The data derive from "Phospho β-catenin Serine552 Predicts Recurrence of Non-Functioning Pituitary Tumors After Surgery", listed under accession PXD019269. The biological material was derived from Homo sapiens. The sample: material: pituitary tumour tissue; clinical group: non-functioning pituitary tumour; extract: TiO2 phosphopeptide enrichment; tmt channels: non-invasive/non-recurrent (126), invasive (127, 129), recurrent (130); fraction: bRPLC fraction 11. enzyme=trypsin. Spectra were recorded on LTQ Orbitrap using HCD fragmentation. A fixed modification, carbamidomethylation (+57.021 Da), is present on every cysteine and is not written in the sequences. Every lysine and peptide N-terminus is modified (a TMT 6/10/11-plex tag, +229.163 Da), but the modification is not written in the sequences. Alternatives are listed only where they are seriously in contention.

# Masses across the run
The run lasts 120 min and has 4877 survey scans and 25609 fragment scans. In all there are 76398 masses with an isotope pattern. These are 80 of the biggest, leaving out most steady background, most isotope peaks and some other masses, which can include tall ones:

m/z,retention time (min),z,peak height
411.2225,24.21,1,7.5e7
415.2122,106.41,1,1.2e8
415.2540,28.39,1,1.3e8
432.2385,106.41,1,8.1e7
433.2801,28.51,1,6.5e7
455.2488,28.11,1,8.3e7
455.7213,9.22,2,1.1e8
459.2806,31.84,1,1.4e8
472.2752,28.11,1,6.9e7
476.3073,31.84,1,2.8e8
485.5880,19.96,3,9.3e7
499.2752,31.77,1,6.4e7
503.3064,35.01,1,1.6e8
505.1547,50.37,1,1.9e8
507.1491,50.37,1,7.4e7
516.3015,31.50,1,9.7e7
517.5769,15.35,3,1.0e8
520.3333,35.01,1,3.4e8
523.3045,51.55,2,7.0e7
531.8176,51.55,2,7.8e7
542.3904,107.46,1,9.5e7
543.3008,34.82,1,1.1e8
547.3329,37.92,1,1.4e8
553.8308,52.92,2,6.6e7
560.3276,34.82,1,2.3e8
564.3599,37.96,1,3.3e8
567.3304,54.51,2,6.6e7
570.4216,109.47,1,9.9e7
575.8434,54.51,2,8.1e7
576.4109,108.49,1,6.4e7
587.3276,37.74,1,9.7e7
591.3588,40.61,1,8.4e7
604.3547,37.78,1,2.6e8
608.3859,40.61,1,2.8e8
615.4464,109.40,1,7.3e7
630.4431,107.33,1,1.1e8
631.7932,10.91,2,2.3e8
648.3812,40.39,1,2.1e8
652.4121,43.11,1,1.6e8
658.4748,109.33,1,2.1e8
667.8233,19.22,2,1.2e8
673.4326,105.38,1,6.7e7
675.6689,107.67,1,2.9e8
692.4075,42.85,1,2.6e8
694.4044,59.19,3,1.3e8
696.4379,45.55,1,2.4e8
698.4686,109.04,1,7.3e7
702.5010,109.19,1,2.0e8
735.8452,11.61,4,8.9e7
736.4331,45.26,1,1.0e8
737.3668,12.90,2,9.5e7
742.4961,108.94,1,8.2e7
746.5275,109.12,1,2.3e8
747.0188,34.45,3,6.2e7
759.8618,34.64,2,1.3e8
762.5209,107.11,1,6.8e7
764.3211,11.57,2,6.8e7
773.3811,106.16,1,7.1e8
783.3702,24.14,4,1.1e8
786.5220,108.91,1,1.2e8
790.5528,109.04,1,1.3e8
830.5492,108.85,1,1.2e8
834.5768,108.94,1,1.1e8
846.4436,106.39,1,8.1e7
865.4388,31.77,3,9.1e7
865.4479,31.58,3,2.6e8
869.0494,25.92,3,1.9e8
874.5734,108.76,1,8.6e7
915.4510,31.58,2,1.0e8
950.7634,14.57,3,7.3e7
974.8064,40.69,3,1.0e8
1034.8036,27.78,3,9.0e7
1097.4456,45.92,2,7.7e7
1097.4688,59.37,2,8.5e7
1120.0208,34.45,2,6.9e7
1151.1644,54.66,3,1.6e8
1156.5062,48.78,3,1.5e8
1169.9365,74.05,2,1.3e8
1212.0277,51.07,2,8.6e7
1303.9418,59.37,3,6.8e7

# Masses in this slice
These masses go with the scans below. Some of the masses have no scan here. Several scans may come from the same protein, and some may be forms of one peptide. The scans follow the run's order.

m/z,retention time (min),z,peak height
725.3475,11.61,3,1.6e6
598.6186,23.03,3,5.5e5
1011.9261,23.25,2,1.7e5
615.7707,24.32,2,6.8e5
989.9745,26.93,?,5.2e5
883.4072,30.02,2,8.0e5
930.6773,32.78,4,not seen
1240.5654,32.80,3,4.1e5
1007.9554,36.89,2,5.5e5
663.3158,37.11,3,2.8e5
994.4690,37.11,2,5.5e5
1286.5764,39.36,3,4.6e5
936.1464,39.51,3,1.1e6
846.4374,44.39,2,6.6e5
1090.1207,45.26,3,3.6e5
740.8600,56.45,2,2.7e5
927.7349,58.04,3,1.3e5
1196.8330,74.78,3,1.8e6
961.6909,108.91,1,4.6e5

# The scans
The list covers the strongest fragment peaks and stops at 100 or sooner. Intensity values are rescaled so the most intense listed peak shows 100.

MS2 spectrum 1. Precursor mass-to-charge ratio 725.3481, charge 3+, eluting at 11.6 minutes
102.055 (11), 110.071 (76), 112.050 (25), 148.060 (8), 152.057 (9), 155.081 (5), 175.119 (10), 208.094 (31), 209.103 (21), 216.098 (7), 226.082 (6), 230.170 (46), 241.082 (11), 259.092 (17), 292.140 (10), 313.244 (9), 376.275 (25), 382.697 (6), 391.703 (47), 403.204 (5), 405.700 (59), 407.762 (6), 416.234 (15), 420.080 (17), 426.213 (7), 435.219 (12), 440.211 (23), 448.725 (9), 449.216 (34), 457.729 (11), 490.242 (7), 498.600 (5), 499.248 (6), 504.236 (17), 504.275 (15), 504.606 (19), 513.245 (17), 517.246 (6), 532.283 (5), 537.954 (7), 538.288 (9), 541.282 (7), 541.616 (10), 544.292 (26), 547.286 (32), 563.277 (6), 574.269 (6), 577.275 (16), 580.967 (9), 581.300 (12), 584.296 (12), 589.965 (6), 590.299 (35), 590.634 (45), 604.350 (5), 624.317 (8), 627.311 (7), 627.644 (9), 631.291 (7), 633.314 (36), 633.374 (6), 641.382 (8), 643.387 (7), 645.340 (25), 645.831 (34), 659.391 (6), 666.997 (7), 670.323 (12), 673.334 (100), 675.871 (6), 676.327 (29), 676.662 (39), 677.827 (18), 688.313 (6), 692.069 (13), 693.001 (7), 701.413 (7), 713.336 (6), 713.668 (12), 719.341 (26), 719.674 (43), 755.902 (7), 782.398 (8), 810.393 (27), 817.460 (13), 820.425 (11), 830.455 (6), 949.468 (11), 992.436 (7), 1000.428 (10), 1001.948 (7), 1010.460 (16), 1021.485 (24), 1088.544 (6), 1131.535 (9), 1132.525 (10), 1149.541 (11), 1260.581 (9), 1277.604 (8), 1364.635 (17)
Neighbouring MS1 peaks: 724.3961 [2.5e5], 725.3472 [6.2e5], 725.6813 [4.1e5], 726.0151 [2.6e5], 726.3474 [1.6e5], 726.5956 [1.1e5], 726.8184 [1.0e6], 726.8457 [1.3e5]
First choice: GEQEHSQQKEEEEE, probability 0.99
Source protein: Chromogranin-A (CHGA, P10645)
Labelled peaks:
673.334,b4
110.071,imm(H)
405.700,b5++
230.170,intact tag
719.674,prec-NH3+++
449.216,b6++
810.393,b5
719.341,prec-H2O+++
544.292,b3
645.340,a4
1021.485,y6
440.211,b6-H2O++
504.236,b7-H2O++
259.092,y2-H2O
513.245,b7++
1364.635,y9
577.275,b8++
416.234,b2
949.468,b12++
102.055,imm(E)
820.425,b10++
1149.541,y7
1132.525,y7-NH3
1131.535,y7-H2O
1260.581,y8-NH3
782.398,a5
148.060,y1
1277.604,y8
701.413,internal SQQK
755.902,b9++

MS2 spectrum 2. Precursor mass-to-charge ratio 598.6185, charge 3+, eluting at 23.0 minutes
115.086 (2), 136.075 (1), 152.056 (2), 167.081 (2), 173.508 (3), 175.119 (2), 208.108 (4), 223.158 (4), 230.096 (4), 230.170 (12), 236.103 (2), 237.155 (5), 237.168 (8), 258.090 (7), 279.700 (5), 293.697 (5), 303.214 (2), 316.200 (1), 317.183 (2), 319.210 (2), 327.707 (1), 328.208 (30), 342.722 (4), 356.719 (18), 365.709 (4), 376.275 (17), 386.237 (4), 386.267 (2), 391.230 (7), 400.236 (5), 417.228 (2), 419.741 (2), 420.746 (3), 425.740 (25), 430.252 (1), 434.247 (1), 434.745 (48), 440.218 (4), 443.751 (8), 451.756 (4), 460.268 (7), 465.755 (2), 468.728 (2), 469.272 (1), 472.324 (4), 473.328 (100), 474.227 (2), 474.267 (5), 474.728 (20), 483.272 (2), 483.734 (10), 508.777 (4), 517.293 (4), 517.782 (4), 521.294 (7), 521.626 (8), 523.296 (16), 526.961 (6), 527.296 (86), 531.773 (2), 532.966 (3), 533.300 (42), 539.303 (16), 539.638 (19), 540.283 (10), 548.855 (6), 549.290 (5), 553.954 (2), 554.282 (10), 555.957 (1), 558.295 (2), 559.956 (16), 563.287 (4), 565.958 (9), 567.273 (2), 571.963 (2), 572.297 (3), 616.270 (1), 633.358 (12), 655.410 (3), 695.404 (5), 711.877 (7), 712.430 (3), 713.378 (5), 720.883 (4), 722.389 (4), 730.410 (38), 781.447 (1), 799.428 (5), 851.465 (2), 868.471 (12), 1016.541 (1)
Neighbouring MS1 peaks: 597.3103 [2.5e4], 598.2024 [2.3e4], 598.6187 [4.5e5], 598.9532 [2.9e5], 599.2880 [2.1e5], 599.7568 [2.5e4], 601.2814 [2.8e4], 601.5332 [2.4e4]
First choice: RSLS(ph)GSS(ph)PCPK, probability 0.75; alternatively RSLS(ph)GS(ph)SPCPK, probability 0.20
The site of the modification is ambiguous.
Source protein: Serine/arginine repetitive matrix protein 2 (SRRM2, Q9UQ35)
Labelled peaks, taking the likeliest candidate:
473.328,y2
730.410,y4
328.208,b4-H3PO4++
356.719,b5-H3PO4++
376.275,y1
633.358,y3
230.170,intact tag
483.734,b7-H3PO4++
565.958,prec-H3PO4+++
237.168,y2++
293.697,b3++
713.378,y4-NH3
237.155,b2++
799.428,y5-H3PO4
400.236,b6-H3PO4++
440.218,b6-H2O++
365.709,y4++
712.430,b5-H3PO4
655.410,b4-H3PO4
386.267,b1
317.183,y3++

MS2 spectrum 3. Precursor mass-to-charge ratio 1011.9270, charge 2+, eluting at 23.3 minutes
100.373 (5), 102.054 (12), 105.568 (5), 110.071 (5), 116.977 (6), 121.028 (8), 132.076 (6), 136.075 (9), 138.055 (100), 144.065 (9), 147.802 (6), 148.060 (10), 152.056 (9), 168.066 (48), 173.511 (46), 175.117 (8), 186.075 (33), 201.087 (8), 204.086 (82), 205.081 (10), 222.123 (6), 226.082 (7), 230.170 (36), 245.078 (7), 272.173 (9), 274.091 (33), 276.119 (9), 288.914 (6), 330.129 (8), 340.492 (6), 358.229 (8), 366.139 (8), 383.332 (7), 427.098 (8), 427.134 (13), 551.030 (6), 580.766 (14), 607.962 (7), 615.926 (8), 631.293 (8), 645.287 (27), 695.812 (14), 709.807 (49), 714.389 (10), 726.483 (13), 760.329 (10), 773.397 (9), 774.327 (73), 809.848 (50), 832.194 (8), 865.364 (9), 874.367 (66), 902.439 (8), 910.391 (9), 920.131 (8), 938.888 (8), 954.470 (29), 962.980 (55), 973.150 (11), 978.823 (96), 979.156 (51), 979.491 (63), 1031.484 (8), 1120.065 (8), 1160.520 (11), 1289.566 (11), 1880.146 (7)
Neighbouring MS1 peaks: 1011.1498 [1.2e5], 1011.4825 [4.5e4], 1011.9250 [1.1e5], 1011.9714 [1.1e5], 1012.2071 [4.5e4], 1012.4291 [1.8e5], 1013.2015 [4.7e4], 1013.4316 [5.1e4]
First choice: REEEEEEEEEAEAGE, probability 0.99
Source protein: Chromogranin-A (CHGA, P10645)
Labelled peaks:
774.327,b10++
874.367,b12++
809.848,b11++
709.807,b9++
230.170,intact tag
645.287,b8++
580.766,b7++
102.054,imm(E)
1289.566,b8
1160.520,b7
205.081,y2
148.060,y1
773.397,b4
865.364,b12-H2O++
276.119,y3
330.129,internal EEA
1031.484,b6
902.439,b5

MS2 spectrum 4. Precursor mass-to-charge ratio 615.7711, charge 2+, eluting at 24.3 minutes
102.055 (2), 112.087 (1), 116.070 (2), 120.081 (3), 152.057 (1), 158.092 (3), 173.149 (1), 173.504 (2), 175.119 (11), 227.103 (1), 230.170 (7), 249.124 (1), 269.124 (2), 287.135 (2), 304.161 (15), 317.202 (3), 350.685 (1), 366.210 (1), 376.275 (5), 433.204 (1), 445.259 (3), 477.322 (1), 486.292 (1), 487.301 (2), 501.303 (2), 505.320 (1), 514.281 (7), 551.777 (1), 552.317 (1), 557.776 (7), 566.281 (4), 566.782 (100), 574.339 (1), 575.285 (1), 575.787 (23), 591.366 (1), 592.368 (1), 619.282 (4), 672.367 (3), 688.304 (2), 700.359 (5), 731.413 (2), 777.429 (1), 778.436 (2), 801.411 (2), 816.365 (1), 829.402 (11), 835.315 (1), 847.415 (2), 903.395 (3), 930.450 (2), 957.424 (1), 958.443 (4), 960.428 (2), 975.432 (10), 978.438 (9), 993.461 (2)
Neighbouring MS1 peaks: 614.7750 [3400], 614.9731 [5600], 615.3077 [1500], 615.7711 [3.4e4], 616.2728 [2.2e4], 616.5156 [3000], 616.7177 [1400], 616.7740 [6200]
First choice: SQS(ph)WEER, probability 0.95
Source protein: GRB10-interacting GYF protein 2 (GIGYF2, Q6Y7W6)
Labelled peaks:
566.782,prec-H3PO4++
304.161,y2
175.119,y1
829.402,b5-H3PO4
230.170,intact tag
514.281,b3-H3PO4
700.359,b4-H3PO4
958.443,b6-H3PO4
619.282,y4
317.202,b1
445.259,b2
158.092,y1-NH3
102.055,imm(E)
287.135,y2-NH3
688.304,y5-H3PO4
433.204,y3
112.087,imm(R-NH3)
816.365,y6-H3PO4

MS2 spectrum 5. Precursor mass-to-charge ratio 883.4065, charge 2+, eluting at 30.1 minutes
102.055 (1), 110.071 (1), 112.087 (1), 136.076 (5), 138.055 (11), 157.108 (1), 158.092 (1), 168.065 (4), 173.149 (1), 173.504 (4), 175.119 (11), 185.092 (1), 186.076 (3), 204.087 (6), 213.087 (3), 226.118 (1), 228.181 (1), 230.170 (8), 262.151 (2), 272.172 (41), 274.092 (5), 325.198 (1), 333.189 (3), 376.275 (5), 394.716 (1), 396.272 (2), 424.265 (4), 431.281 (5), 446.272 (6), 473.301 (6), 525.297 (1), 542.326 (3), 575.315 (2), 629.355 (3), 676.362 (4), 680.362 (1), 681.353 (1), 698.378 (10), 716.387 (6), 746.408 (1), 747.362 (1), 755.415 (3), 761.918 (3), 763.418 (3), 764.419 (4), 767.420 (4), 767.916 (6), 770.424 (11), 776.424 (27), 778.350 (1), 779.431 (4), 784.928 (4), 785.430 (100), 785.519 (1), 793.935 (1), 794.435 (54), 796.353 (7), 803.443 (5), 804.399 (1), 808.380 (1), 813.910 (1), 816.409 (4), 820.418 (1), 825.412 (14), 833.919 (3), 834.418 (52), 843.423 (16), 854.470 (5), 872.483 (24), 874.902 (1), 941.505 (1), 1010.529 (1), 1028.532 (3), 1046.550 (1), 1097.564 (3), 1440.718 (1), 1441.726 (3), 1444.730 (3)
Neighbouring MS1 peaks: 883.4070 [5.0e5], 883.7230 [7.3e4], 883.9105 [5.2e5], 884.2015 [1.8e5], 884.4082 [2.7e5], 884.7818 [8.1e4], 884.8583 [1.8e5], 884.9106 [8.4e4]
First choice: SRS(ph)SS(ph)PVTELASR, probability 0.65; alternatively S(ph)RSSS(ph)PVTELASR, probability 0.20; alternatively SRSS(ph)S(ph)PVTELASR, probability 0.10
The site of the modification is ambiguous.
Source protein: Serine/arginine repetitive matrix protein 2 (SRRM2, Q9UQ35)
Labelled peaks, taking the likeliest candidate:
834.418,prec-H3PO4++
872.483,y8
175.119,y1
230.170,intact tag
796.353,b12++
473.301,b2
446.272,y4
854.470,y8-H2O
676.362,y6
1028.532,y10-H3PO4
629.355,b4-H3PO4
542.326,b3-H3PO4
333.189,y3
262.151,y2
575.315,y5
102.055,imm(E)
941.505,y9-H3PO4
112.087,imm(R-NH3)
158.092,y1-NH3
874.902,prec-NH3++
157.108,y1-H2O
747.362,b12-H3PO4++

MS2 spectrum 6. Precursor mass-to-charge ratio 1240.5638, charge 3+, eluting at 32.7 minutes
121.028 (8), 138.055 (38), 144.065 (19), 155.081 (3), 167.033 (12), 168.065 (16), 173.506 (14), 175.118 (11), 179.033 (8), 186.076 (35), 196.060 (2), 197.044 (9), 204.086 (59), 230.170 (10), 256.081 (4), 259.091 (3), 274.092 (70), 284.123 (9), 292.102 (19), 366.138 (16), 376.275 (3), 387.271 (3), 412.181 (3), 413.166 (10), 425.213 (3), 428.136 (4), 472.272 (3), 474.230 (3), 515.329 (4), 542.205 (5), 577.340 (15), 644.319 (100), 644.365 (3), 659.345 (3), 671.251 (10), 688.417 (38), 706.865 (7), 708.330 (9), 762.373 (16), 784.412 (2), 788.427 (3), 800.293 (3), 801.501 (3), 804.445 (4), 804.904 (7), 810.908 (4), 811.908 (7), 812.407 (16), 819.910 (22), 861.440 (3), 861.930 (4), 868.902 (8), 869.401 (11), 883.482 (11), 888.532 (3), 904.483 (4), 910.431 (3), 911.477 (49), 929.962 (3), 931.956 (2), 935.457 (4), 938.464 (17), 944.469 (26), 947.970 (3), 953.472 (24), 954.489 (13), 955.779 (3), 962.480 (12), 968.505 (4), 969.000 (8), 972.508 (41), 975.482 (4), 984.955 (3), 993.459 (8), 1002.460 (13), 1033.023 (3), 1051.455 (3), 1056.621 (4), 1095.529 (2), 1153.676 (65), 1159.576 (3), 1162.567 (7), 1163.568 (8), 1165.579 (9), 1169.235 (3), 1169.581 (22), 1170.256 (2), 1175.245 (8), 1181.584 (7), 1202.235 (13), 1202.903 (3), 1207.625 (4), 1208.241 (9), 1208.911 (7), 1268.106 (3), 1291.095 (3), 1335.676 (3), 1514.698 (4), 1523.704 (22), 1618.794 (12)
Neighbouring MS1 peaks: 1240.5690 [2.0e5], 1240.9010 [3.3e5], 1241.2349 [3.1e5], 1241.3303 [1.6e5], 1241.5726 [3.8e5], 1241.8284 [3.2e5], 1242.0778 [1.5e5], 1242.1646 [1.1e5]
First choice: GGQGDPAVPAQQPADPST(ph)PERQSS(ph)PSGSEQLVR, probability 0.75; alternatively GGQGDPAVPAQQPADPS(ph)TPERQSS(ph)PSGSEQLVR, probability 0.20
The site of the modification is ambiguous.
Source protein: Zinc finger protein 185 (ZNF185, O15231)
Labelled peaks, taking the likeliest candidate:
644.319,b5
911.477,b8
972.508,y9
819.910,y15-H3PO4++
812.407,b7
954.489,y9-H2O
1002.460,y18-H3PO4++
1618.794,b15
869.401,y15++ M+1
883.482,a8
175.118,y1
230.170,intact tag
284.123,internal DPA
868.902,y15++
706.865,y13-H3PO4++
515.329,y4
1207.625,b11
644.365,y5
1051.455,y18++
472.272,b3
425.213,internal PAQQ
412.181,internal QPAD
1335.676,b12
387.271,y3
788.427,y7
1291.095,b23++
784.412,a7

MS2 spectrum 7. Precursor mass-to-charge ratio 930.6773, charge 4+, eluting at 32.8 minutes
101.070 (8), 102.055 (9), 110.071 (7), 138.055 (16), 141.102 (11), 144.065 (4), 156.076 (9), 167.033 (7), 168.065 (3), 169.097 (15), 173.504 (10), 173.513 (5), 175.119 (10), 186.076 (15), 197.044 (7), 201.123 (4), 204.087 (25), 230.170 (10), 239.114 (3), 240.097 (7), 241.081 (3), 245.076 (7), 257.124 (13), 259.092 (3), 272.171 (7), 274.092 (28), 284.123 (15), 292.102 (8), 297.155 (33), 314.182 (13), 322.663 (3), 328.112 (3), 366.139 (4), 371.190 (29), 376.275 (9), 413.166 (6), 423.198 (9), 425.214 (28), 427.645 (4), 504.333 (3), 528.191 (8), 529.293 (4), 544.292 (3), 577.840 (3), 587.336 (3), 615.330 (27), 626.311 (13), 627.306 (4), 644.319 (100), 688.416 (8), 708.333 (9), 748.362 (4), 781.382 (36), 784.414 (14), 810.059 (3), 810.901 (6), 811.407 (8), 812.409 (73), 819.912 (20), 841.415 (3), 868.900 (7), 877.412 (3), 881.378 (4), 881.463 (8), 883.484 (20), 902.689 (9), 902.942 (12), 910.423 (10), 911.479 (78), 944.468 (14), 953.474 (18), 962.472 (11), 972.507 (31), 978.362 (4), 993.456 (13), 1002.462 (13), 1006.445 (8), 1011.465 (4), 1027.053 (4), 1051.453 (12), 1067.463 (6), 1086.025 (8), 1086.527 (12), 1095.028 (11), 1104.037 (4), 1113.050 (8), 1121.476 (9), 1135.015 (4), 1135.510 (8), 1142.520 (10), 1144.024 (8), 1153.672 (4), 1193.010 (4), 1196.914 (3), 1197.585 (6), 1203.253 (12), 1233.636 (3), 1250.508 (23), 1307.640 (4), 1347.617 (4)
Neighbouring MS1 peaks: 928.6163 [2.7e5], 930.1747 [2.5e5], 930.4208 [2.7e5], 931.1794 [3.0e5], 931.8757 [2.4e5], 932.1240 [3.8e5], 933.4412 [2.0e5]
First choice: GGQGDPAVPAQQPADPST(ph)PERQSS(ph)PSGSEQLVR, probability 0.75; alternatively GGQGDPAVPAQQPADPST(ph)PERQS(ph)SPSGSEQLVR, probability 0.10
The site of the modification is ambiguous.
Source protein: Zinc finger protein 185 (ZNF185, O15231)
Labelled peaks, taking the likeliest candidate:
644.319,b5
911.479,b8
812.409,b7
297.155,internal PAQ
972.507,y9
371.190,internal EQL
425.214,internal PAQQ
819.912,y15-H3PO4++
883.484,a8
284.123,internal DPA
784.414,a7
1002.462,y18-H3PO4++
626.311,b5-H2O
1051.453,y18++
910.423,y16-H3PO4++
175.119,y1
230.170,intact tag
102.055,imm(E)
1144.024,y21-H3PO4++
101.070,imm(Q)
868.900,y15++
529.293,b4
1193.010,y21++

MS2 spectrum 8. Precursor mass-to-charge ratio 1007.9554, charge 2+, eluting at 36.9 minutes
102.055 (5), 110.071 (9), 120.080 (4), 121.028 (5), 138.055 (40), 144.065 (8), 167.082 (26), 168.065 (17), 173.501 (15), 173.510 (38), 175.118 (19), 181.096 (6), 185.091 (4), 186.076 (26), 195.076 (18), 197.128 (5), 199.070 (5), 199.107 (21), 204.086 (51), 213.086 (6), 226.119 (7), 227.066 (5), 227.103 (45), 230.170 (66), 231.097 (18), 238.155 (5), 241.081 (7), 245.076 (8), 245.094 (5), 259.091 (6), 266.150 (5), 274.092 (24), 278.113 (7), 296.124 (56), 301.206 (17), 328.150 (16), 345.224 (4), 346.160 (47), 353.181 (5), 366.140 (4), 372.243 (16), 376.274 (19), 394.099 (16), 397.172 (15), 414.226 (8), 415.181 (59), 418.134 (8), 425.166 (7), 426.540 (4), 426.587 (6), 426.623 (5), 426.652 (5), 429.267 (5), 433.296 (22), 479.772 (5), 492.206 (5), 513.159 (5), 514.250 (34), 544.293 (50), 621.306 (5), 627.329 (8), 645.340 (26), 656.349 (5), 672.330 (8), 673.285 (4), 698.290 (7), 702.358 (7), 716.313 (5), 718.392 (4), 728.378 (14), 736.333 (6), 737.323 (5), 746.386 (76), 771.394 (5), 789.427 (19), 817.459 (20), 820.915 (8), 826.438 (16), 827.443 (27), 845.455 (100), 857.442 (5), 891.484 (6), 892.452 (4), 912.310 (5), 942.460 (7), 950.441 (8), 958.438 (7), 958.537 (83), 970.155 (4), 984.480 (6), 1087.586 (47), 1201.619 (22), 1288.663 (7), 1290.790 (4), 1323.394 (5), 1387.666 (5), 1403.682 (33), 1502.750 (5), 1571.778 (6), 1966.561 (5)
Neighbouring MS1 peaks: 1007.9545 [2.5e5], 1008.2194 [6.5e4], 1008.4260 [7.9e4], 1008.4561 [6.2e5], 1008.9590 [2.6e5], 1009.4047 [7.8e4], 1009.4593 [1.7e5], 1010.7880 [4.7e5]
First choice: AAGDTTVIENSDVS(ph)PET, probability 0.99
Source protein: Kinectin (KTN1, Q86UP2)
Labelled peaks:
845.455,b7
958.537,b8
746.386,b6
230.170,intact tag
415.181,y4-H3PO4
544.293,b4
1087.586,b9
346.160,y3
227.103,internal PE
514.250,y5-H3PO4
1403.682,b12
827.443,b7-H2O
645.340,b5
1201.619,b10
199.107,internal PE-CO
817.459,a7
231.097,y2-H2O
301.206,b1
372.243,b2
328.150,y3-H2O
394.099,internal S(ph)PE
728.378,b6-H2O
627.329,b5-H2O
1288.663,b11
1571.778,b14-H3PO4
513.159,y4
102.055,y1-H2O
1502.750,b13
716.313,y7-H3PO4
429.267,b3
718.392,a6

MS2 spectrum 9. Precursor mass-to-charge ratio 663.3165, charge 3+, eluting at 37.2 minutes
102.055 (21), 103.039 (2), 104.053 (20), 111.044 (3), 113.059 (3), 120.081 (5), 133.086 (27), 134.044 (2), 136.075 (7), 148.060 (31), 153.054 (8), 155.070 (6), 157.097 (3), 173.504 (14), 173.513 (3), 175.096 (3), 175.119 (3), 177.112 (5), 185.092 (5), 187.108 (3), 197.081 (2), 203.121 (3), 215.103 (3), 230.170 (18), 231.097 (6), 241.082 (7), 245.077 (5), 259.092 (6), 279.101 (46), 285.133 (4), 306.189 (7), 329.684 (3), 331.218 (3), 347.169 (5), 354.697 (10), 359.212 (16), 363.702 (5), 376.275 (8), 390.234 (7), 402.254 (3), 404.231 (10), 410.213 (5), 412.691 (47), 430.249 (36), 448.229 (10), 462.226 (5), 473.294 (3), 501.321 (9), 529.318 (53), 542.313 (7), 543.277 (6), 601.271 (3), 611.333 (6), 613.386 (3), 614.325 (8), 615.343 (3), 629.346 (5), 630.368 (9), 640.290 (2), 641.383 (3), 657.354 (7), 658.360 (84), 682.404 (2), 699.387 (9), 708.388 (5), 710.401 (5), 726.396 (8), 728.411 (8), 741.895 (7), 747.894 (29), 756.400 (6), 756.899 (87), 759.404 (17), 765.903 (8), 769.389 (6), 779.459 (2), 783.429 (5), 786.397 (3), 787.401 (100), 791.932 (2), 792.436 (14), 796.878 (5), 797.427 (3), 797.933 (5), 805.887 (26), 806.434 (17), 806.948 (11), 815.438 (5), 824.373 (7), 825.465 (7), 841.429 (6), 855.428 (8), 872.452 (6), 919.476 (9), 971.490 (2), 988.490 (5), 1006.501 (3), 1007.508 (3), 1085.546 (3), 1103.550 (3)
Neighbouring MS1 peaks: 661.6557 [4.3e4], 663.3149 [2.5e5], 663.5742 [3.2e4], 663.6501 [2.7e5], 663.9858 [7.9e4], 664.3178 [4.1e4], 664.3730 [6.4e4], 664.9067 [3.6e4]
First choice: EAVEEPSS(ph)KDVME, probability 0.90; alternatively EAVEEPS(ph)SKDVME, probability 0.10
The site of the modification is ambiguous.
Source protein: Chromogranin-A (CHGA, P10645)
Labelled peaks, taking the likeliest candidate:
787.401,b5
756.899,b10-H3PO4++
658.360,b4
529.318,b3
279.101,y2
430.249,b2
148.060,y1
805.887,b10++
102.055,imm(E)
104.053,imm(M)
230.170,intact tag
759.404,a5
806.434,b11-H3PO4++
359.212,b1
699.387,b9-H3PO4++
630.368,a4
919.476,y6-H3PO4
501.321,a3
855.428,b11++
241.082,internal EE-H2O
824.373,internal PSS(ph)KD
259.092,internal EE
231.097,internal EE-CO
769.389,b5-H2O
185.092,internal PS
796.878,b10-H2O++
473.294,internal KD
1007.508,y7-H3PO4 M+1
601.271,y8++
402.254,a2
331.218,a1
187.108,internal DV-CO
157.097,internal PS-CO
1006.501,y7-H3PO4
1103.550,y8-H3PO4
215.103,internal DV
971.490,b7
640.290,internal S(ph)KD

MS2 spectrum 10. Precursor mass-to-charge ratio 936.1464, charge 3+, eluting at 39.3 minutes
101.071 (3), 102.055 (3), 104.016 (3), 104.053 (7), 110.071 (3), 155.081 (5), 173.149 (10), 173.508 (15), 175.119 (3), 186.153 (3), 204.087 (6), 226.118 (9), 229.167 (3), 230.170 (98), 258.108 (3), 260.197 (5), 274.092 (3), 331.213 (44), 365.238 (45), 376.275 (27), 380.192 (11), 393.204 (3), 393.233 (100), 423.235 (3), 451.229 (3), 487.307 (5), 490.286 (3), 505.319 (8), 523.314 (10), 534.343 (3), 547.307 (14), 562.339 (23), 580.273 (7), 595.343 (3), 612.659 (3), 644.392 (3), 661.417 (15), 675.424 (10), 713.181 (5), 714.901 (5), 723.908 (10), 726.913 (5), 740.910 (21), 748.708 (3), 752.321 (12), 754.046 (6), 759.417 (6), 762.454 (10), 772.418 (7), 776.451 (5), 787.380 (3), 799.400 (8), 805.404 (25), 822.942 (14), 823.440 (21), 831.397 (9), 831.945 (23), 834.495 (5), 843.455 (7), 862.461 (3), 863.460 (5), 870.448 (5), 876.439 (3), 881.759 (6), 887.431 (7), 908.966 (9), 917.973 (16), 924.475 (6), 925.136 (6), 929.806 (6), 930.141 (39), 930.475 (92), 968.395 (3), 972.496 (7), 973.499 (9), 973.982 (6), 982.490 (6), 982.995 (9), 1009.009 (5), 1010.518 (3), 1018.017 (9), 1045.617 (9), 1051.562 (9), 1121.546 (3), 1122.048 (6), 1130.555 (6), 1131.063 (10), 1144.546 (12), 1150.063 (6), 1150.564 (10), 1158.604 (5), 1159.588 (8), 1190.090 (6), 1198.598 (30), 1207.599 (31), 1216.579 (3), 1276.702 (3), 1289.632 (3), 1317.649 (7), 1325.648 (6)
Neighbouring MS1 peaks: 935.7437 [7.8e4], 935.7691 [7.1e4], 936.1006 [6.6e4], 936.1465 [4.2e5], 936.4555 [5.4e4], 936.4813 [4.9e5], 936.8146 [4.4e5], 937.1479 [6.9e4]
First choice: no confident match

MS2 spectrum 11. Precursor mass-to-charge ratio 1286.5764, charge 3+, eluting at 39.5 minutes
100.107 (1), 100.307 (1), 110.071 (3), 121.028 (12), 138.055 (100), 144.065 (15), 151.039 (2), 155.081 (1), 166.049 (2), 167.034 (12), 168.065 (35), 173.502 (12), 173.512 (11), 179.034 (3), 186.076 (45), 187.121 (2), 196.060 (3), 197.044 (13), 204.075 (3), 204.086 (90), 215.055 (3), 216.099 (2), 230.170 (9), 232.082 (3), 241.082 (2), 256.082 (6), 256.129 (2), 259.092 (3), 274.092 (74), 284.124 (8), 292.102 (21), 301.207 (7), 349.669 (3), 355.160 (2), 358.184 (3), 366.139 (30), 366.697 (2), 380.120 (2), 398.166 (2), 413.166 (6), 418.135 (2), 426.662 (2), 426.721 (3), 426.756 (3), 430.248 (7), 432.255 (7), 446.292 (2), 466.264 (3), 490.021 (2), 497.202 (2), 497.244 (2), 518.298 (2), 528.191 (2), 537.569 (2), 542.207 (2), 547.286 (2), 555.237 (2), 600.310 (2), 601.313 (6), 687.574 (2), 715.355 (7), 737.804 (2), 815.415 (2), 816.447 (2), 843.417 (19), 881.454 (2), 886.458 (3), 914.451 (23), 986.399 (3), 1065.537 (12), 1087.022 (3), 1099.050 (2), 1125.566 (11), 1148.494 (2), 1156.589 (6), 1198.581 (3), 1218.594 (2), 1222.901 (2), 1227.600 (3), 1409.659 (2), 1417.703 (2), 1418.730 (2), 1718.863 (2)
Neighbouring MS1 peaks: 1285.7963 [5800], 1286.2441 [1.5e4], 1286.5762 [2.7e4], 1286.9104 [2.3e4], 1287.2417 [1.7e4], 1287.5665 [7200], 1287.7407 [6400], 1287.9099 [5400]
First choice: AEGNNQAPGEEEEEEEEATNTHPPASLPS(ph)QK, probability 0.50; alternatively AEGNNQAPGEEEEEEEEATNTHPPAS(ph)LPSQK, probability 0.05
The site of the modification is ambiguous.
Source protein: Chromogranin-A (CHGA, P10645), if the peptide is right
Labelled peaks, taking the likeliest candidate:
914.451,b7
843.417,b6
230.170,intact tag
430.248,b2
715.355,b5
301.207,b1
601.313,b4
110.071,imm(H)
886.458,a7
815.415,a6

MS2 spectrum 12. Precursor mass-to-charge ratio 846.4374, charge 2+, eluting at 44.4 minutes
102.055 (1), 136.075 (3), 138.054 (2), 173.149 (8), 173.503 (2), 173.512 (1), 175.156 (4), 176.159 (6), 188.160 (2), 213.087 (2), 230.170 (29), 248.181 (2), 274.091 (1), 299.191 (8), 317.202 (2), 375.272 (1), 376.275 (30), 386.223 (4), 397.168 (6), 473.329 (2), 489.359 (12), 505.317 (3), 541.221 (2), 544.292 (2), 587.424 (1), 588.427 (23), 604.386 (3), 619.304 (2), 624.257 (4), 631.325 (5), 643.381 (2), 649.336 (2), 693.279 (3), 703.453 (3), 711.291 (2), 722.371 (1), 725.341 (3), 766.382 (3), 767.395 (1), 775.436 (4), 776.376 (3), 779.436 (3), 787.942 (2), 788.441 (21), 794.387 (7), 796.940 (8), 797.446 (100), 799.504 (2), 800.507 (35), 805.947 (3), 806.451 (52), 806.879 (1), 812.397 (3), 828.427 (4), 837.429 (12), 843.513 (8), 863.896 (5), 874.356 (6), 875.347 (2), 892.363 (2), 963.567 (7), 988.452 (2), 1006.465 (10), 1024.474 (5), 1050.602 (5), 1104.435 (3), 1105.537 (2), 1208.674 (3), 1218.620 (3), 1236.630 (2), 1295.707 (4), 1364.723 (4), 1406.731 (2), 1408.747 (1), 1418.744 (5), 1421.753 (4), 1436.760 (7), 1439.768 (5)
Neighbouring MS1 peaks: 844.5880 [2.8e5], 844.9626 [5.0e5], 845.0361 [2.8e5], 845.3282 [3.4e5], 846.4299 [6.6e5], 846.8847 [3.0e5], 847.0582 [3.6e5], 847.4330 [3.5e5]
First choice: S(ph)SGTSYPDVLK, probability 0.98
Source protein: Serine protease 1 (PRSS1, P00760, Bos taurus), a common contaminant
Labelled peaks:
797.446,prec-H3PO4++
800.507,y5
376.275,y1
230.170,intact tag
588.427,y3
837.429,prec-H2O++
489.359,y2
1006.465,b8-H3PO4
794.387,b6-H3PO4
963.567,y6
397.168,b1
874.356,b6-H2O
1050.602,y7
631.325,b5-H3PO4
624.257,b4-H2O
1295.707,y10
386.223,b2-H3PO4
703.453,y4
1208.674,y9
136.075,imm(Y)
1104.435,b8
1218.620,b10-H3PO4
213.087,internal PD
1105.537,b9-H3PO4
892.363,b6
711.291,b5-H2O
544.292,b4-H3PO4
541.221,b3

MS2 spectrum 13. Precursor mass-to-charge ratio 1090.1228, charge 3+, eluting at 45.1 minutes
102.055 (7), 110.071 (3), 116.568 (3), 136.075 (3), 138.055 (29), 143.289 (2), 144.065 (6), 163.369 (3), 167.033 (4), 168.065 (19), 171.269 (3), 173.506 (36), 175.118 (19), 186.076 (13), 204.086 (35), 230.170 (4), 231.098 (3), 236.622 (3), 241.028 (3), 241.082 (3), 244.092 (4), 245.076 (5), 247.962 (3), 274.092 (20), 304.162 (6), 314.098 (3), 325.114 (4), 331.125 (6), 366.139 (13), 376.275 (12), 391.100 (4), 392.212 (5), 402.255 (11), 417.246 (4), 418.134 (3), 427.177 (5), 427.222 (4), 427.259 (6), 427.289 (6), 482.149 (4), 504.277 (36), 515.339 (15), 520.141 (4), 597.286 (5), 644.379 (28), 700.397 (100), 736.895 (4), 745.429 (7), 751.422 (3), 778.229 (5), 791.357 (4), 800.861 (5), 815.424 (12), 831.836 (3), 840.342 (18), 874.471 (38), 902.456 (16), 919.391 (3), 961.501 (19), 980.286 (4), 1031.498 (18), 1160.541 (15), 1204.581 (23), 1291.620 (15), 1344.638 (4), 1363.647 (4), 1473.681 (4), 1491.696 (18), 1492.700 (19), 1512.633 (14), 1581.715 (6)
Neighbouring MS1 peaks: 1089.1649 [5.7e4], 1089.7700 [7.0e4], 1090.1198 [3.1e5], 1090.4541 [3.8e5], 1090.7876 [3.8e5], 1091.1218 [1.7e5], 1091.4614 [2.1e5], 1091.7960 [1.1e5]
First choice: TALETESQDSAEPS(ph)GS(ph)EEESDPVSLER, probability 0.99
Source protein: Nestin (NES, P48681)
Labelled peaks:
700.397,y6
874.471,b6
504.277,y4
644.379,b4
1204.581,b9
1492.700,b12 M+1
175.118,y1
961.501,b7
1491.696,b12
840.342,y15-H3PO4++
1031.498,y9
902.456,y8
515.339,b3
1160.541,y10
1291.620,b10
815.424,y7
402.255,b2
102.055,imm(E)
745.429,b5
304.162,y2
331.125,internal SQD
417.246,y3
230.170,intact tag
244.092,internal QD
1473.681,b12-H2O
1344.638,b11-H2O
231.098,internal ET

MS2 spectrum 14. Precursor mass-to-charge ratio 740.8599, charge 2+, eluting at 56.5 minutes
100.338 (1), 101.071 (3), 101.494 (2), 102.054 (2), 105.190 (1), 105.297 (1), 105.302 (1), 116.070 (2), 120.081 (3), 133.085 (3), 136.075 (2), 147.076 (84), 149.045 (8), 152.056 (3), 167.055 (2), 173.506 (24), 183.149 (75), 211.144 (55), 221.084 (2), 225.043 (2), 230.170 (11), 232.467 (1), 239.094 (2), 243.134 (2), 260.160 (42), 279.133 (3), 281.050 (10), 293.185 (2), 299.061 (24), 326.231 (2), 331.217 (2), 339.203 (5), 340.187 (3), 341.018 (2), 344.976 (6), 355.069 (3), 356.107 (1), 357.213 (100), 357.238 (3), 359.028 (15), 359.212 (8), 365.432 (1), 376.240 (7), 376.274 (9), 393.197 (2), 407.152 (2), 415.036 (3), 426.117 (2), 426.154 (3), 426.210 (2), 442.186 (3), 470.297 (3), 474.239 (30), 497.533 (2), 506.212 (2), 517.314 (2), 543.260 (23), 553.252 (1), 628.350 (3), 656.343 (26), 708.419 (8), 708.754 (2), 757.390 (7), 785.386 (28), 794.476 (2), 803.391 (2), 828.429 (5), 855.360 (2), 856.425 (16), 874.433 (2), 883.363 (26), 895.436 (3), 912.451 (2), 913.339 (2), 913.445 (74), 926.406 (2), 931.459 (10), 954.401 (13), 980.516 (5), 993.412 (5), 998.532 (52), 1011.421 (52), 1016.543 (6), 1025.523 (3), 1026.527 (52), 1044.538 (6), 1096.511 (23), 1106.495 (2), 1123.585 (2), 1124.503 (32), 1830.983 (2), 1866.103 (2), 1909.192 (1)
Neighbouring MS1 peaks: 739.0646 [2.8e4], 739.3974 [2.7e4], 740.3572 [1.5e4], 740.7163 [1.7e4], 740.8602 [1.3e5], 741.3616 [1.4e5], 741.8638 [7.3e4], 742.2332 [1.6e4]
First choice: EDS(ph)LEAGLPLQ, probability 0.99
Source protein: Chromogranin-A (CHGA, P10645)
Labelled peaks:
357.213,y3
147.076,y1
183.149,internal LP-CO
913.445,b7-H3PO4
211.144,internal LP
1026.527,b8-H3PO4
1011.421,b7
260.160,y2
1124.503,b8
474.239,b2
785.386,b5-H3PO4
883.363,b5
656.343,b4-H3PO4
543.260,b3-H3PO4
1096.511,a8
856.425,b6-H3PO4
954.401,b6
230.170,intact tag
359.212,b1
339.203,y3-H2O
993.412,b7-H2O
340.187,y3-NH3
101.071,imm(Q)
470.297,y4
1123.585,b9-H3PO4
1106.495,b8-H2O
102.054,imm(E)
243.134,y2-NH3
331.217,a1
926.406,a6

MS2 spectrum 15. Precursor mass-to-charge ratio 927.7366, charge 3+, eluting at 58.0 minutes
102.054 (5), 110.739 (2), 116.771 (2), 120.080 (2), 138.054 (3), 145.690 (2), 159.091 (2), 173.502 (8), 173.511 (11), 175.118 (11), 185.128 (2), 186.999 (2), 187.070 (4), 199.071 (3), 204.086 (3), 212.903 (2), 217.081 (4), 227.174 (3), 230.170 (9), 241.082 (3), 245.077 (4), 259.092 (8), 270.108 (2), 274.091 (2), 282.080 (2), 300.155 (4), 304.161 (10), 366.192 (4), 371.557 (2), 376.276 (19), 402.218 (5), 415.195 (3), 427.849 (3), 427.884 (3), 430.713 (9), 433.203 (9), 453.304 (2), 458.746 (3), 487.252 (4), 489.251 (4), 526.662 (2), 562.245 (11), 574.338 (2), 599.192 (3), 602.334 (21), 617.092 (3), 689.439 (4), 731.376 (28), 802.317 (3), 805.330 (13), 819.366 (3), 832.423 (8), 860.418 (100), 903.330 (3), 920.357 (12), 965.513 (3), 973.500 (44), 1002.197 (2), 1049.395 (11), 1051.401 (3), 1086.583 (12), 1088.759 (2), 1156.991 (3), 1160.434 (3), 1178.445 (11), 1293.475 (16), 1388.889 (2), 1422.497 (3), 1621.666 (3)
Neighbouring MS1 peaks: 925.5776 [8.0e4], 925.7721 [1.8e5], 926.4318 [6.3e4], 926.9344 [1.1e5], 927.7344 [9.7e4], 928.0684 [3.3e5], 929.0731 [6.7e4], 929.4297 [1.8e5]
First choice: GDSIEEILADSEDEEDNEEEER, probability 0.99
Source protein: RRP12-like protein (RRP12, Q5JTH9)
Labelled peaks:
860.418,b6
973.500,b7
731.376,b5
602.334,b4
1293.475,y10
805.330,y6
920.357,y7
1086.583,b8
562.245,y4
1178.445,y9
1049.395,y8
175.118,y1
304.161,y2
230.170,intact tag
433.203,y3
259.092,internal EE
832.423,a6
102.054,imm(E)
402.218,b2
187.070,internal AD
245.077,internal ED
300.155,internal LAD
217.081,internal SE
489.251,b3
199.071,internal SE-H2O
227.174,internal IL
1422.497,y11
1160.434,y9-H2O
903.330,y7-NH3
241.082,internal EE-H2O
415.195,y3-H2O
185.128,internal LA
574.338,a4

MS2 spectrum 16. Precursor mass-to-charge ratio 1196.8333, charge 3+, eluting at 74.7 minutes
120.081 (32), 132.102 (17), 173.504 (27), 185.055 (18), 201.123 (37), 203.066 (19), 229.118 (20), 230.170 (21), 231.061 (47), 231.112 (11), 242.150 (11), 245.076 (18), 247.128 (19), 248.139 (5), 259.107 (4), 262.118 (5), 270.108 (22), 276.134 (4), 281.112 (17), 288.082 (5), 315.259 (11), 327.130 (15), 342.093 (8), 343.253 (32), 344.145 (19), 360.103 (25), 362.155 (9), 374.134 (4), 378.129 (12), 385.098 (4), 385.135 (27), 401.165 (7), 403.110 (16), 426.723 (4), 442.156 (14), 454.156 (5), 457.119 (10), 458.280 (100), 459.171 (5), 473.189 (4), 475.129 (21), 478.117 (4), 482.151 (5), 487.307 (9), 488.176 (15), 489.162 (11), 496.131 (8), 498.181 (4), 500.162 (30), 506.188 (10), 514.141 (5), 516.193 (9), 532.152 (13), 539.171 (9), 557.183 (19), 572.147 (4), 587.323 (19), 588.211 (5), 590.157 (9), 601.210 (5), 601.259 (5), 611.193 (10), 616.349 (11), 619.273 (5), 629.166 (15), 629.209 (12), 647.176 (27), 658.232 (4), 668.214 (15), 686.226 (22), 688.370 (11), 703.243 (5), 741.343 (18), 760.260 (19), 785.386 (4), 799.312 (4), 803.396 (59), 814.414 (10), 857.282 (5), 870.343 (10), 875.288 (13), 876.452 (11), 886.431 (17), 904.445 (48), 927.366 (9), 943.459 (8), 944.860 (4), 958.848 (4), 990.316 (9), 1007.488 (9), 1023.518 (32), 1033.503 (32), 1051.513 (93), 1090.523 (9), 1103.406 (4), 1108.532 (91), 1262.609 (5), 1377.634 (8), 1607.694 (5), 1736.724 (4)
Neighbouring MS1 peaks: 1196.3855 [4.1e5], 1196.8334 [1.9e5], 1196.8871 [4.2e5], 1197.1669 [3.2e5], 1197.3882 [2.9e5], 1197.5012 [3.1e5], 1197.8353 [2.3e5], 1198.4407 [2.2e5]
First choice: IN(deam)ETDTFGPGDDDEIQFDDIGDDDEDIDDI, probability 0.99
Source protein: Eukaryotic translation initiation factor 1A, Y-chromosomal (EIF1AY, O14602) (or a close relative)
Labelled peaks:
458.280,b2
1051.513,b7
1108.532,b8
803.396,b5
904.445,b6
231.061,internal DD
120.081,imm(F)
1033.503,b7-H2O
343.253,b1
1023.518,a7
500.162,internal PGDDD
385.135,internal PGDD
360.103,internal DDE
270.108,internal PGD
230.170,intact tag
475.129,internal DDDE
229.118,y2-H2O
344.145,y3-H2O
247.128,y2
587.323,b3
203.066,internal DD-CO
245.076,internal N(deam)E
132.102,y1
886.431,b6-H2O
403.110,internal GDDD
327.130,internal GPGD
378.129,internal FDD
242.150,internal IQ
688.370,b4
315.259,a1
876.452,a6
506.188,internal QFDD
362.155,y3
1090.523,b8-H2O
1377.634,b11
342.093,internal DDE-H2O
401.165,internal DDIG
459.171,internal DIDD
1607.694,b13
288.082,internal GDD
1262.609,b10
248.139,internal QF-CO
1736.724,b14
276.134,internal QF
1103.406,y10-H2O
785.386,b5-H2O
473.189,internal DDEI

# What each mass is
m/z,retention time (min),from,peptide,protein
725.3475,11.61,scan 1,GEQEHSQQKEEEEE,CHGA
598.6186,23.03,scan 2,RSLS(ph)GSS(ph)PCPK (site uncertain),SRRM2
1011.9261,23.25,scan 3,REEEEEEEEEAEAGE,CHGA
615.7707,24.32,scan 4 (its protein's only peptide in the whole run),SQS(ph)WEER,GIGYF2 (rests on one peptide)
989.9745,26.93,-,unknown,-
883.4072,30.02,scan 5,SRS(ph)SS(ph)PVTELASR (site uncertain),SRRM2
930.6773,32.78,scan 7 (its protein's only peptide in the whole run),GGQGDPAVPAQQPADPST(ph)PERQSS(ph)PSGSEQLVR (site uncertain),ZNF185 (rests on one peptide)
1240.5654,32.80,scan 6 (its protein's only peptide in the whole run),GGQGDPAVPAQQPADPST(ph)PERQSS(ph)PSGSEQLVR (site uncertain),ZNF185 (rests on one peptide)
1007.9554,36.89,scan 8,AAGDTTVIENSDVS(ph)PET,KTN1
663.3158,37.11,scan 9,EAVEEPSS(ph)KDVME (site uncertain),CHGA
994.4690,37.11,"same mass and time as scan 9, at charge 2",EAVEEPSS(ph)KDVME (site uncertain),CHGA
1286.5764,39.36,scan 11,AEGNNQAPGEEEEEEEEATNTHPPASLPS(ph)QK (only a guess),"CHGA, if the peptide is right"
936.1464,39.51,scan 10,unknown,-
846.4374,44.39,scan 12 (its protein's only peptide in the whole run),S(ph)SGTSYPDVLK,"PRSS1 of Bos taurus, a contaminant (rests on one peptide)"
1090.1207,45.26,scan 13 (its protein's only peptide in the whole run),TALETESQDSAEPS(ph)GS(ph)EEESDPVSLER,NES (rests on one peptide)
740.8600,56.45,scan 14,EDS(ph)LEAGLPLQ,CHGA
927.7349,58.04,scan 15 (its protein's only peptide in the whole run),GDSIEEILADSEDEEDNEEEER,RRP12 (rests on one peptide)
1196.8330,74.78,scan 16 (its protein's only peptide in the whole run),IN(deam)ETDTFGPGDDDEIQFDDIGDDDEDIDDI,EIF1AY (or a close relative) (rests on one peptide)
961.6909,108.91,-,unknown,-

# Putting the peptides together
- Scans 1, 3, 9 and 14: 4 peptides of Chromogranin-A (CHGA, P10645). These scans cover residues 119-131, 227-241, 295-308 and 400-410 of its 457 residues. Scan 11 may belong here too.
- Scans 2 and 5: 2 peptides of Serine/arginine repetitive matrix protein 2 (SRRM2, Q9UQ35). These scans cover residues 777-787 and 1099-1111 of its 2752 residues.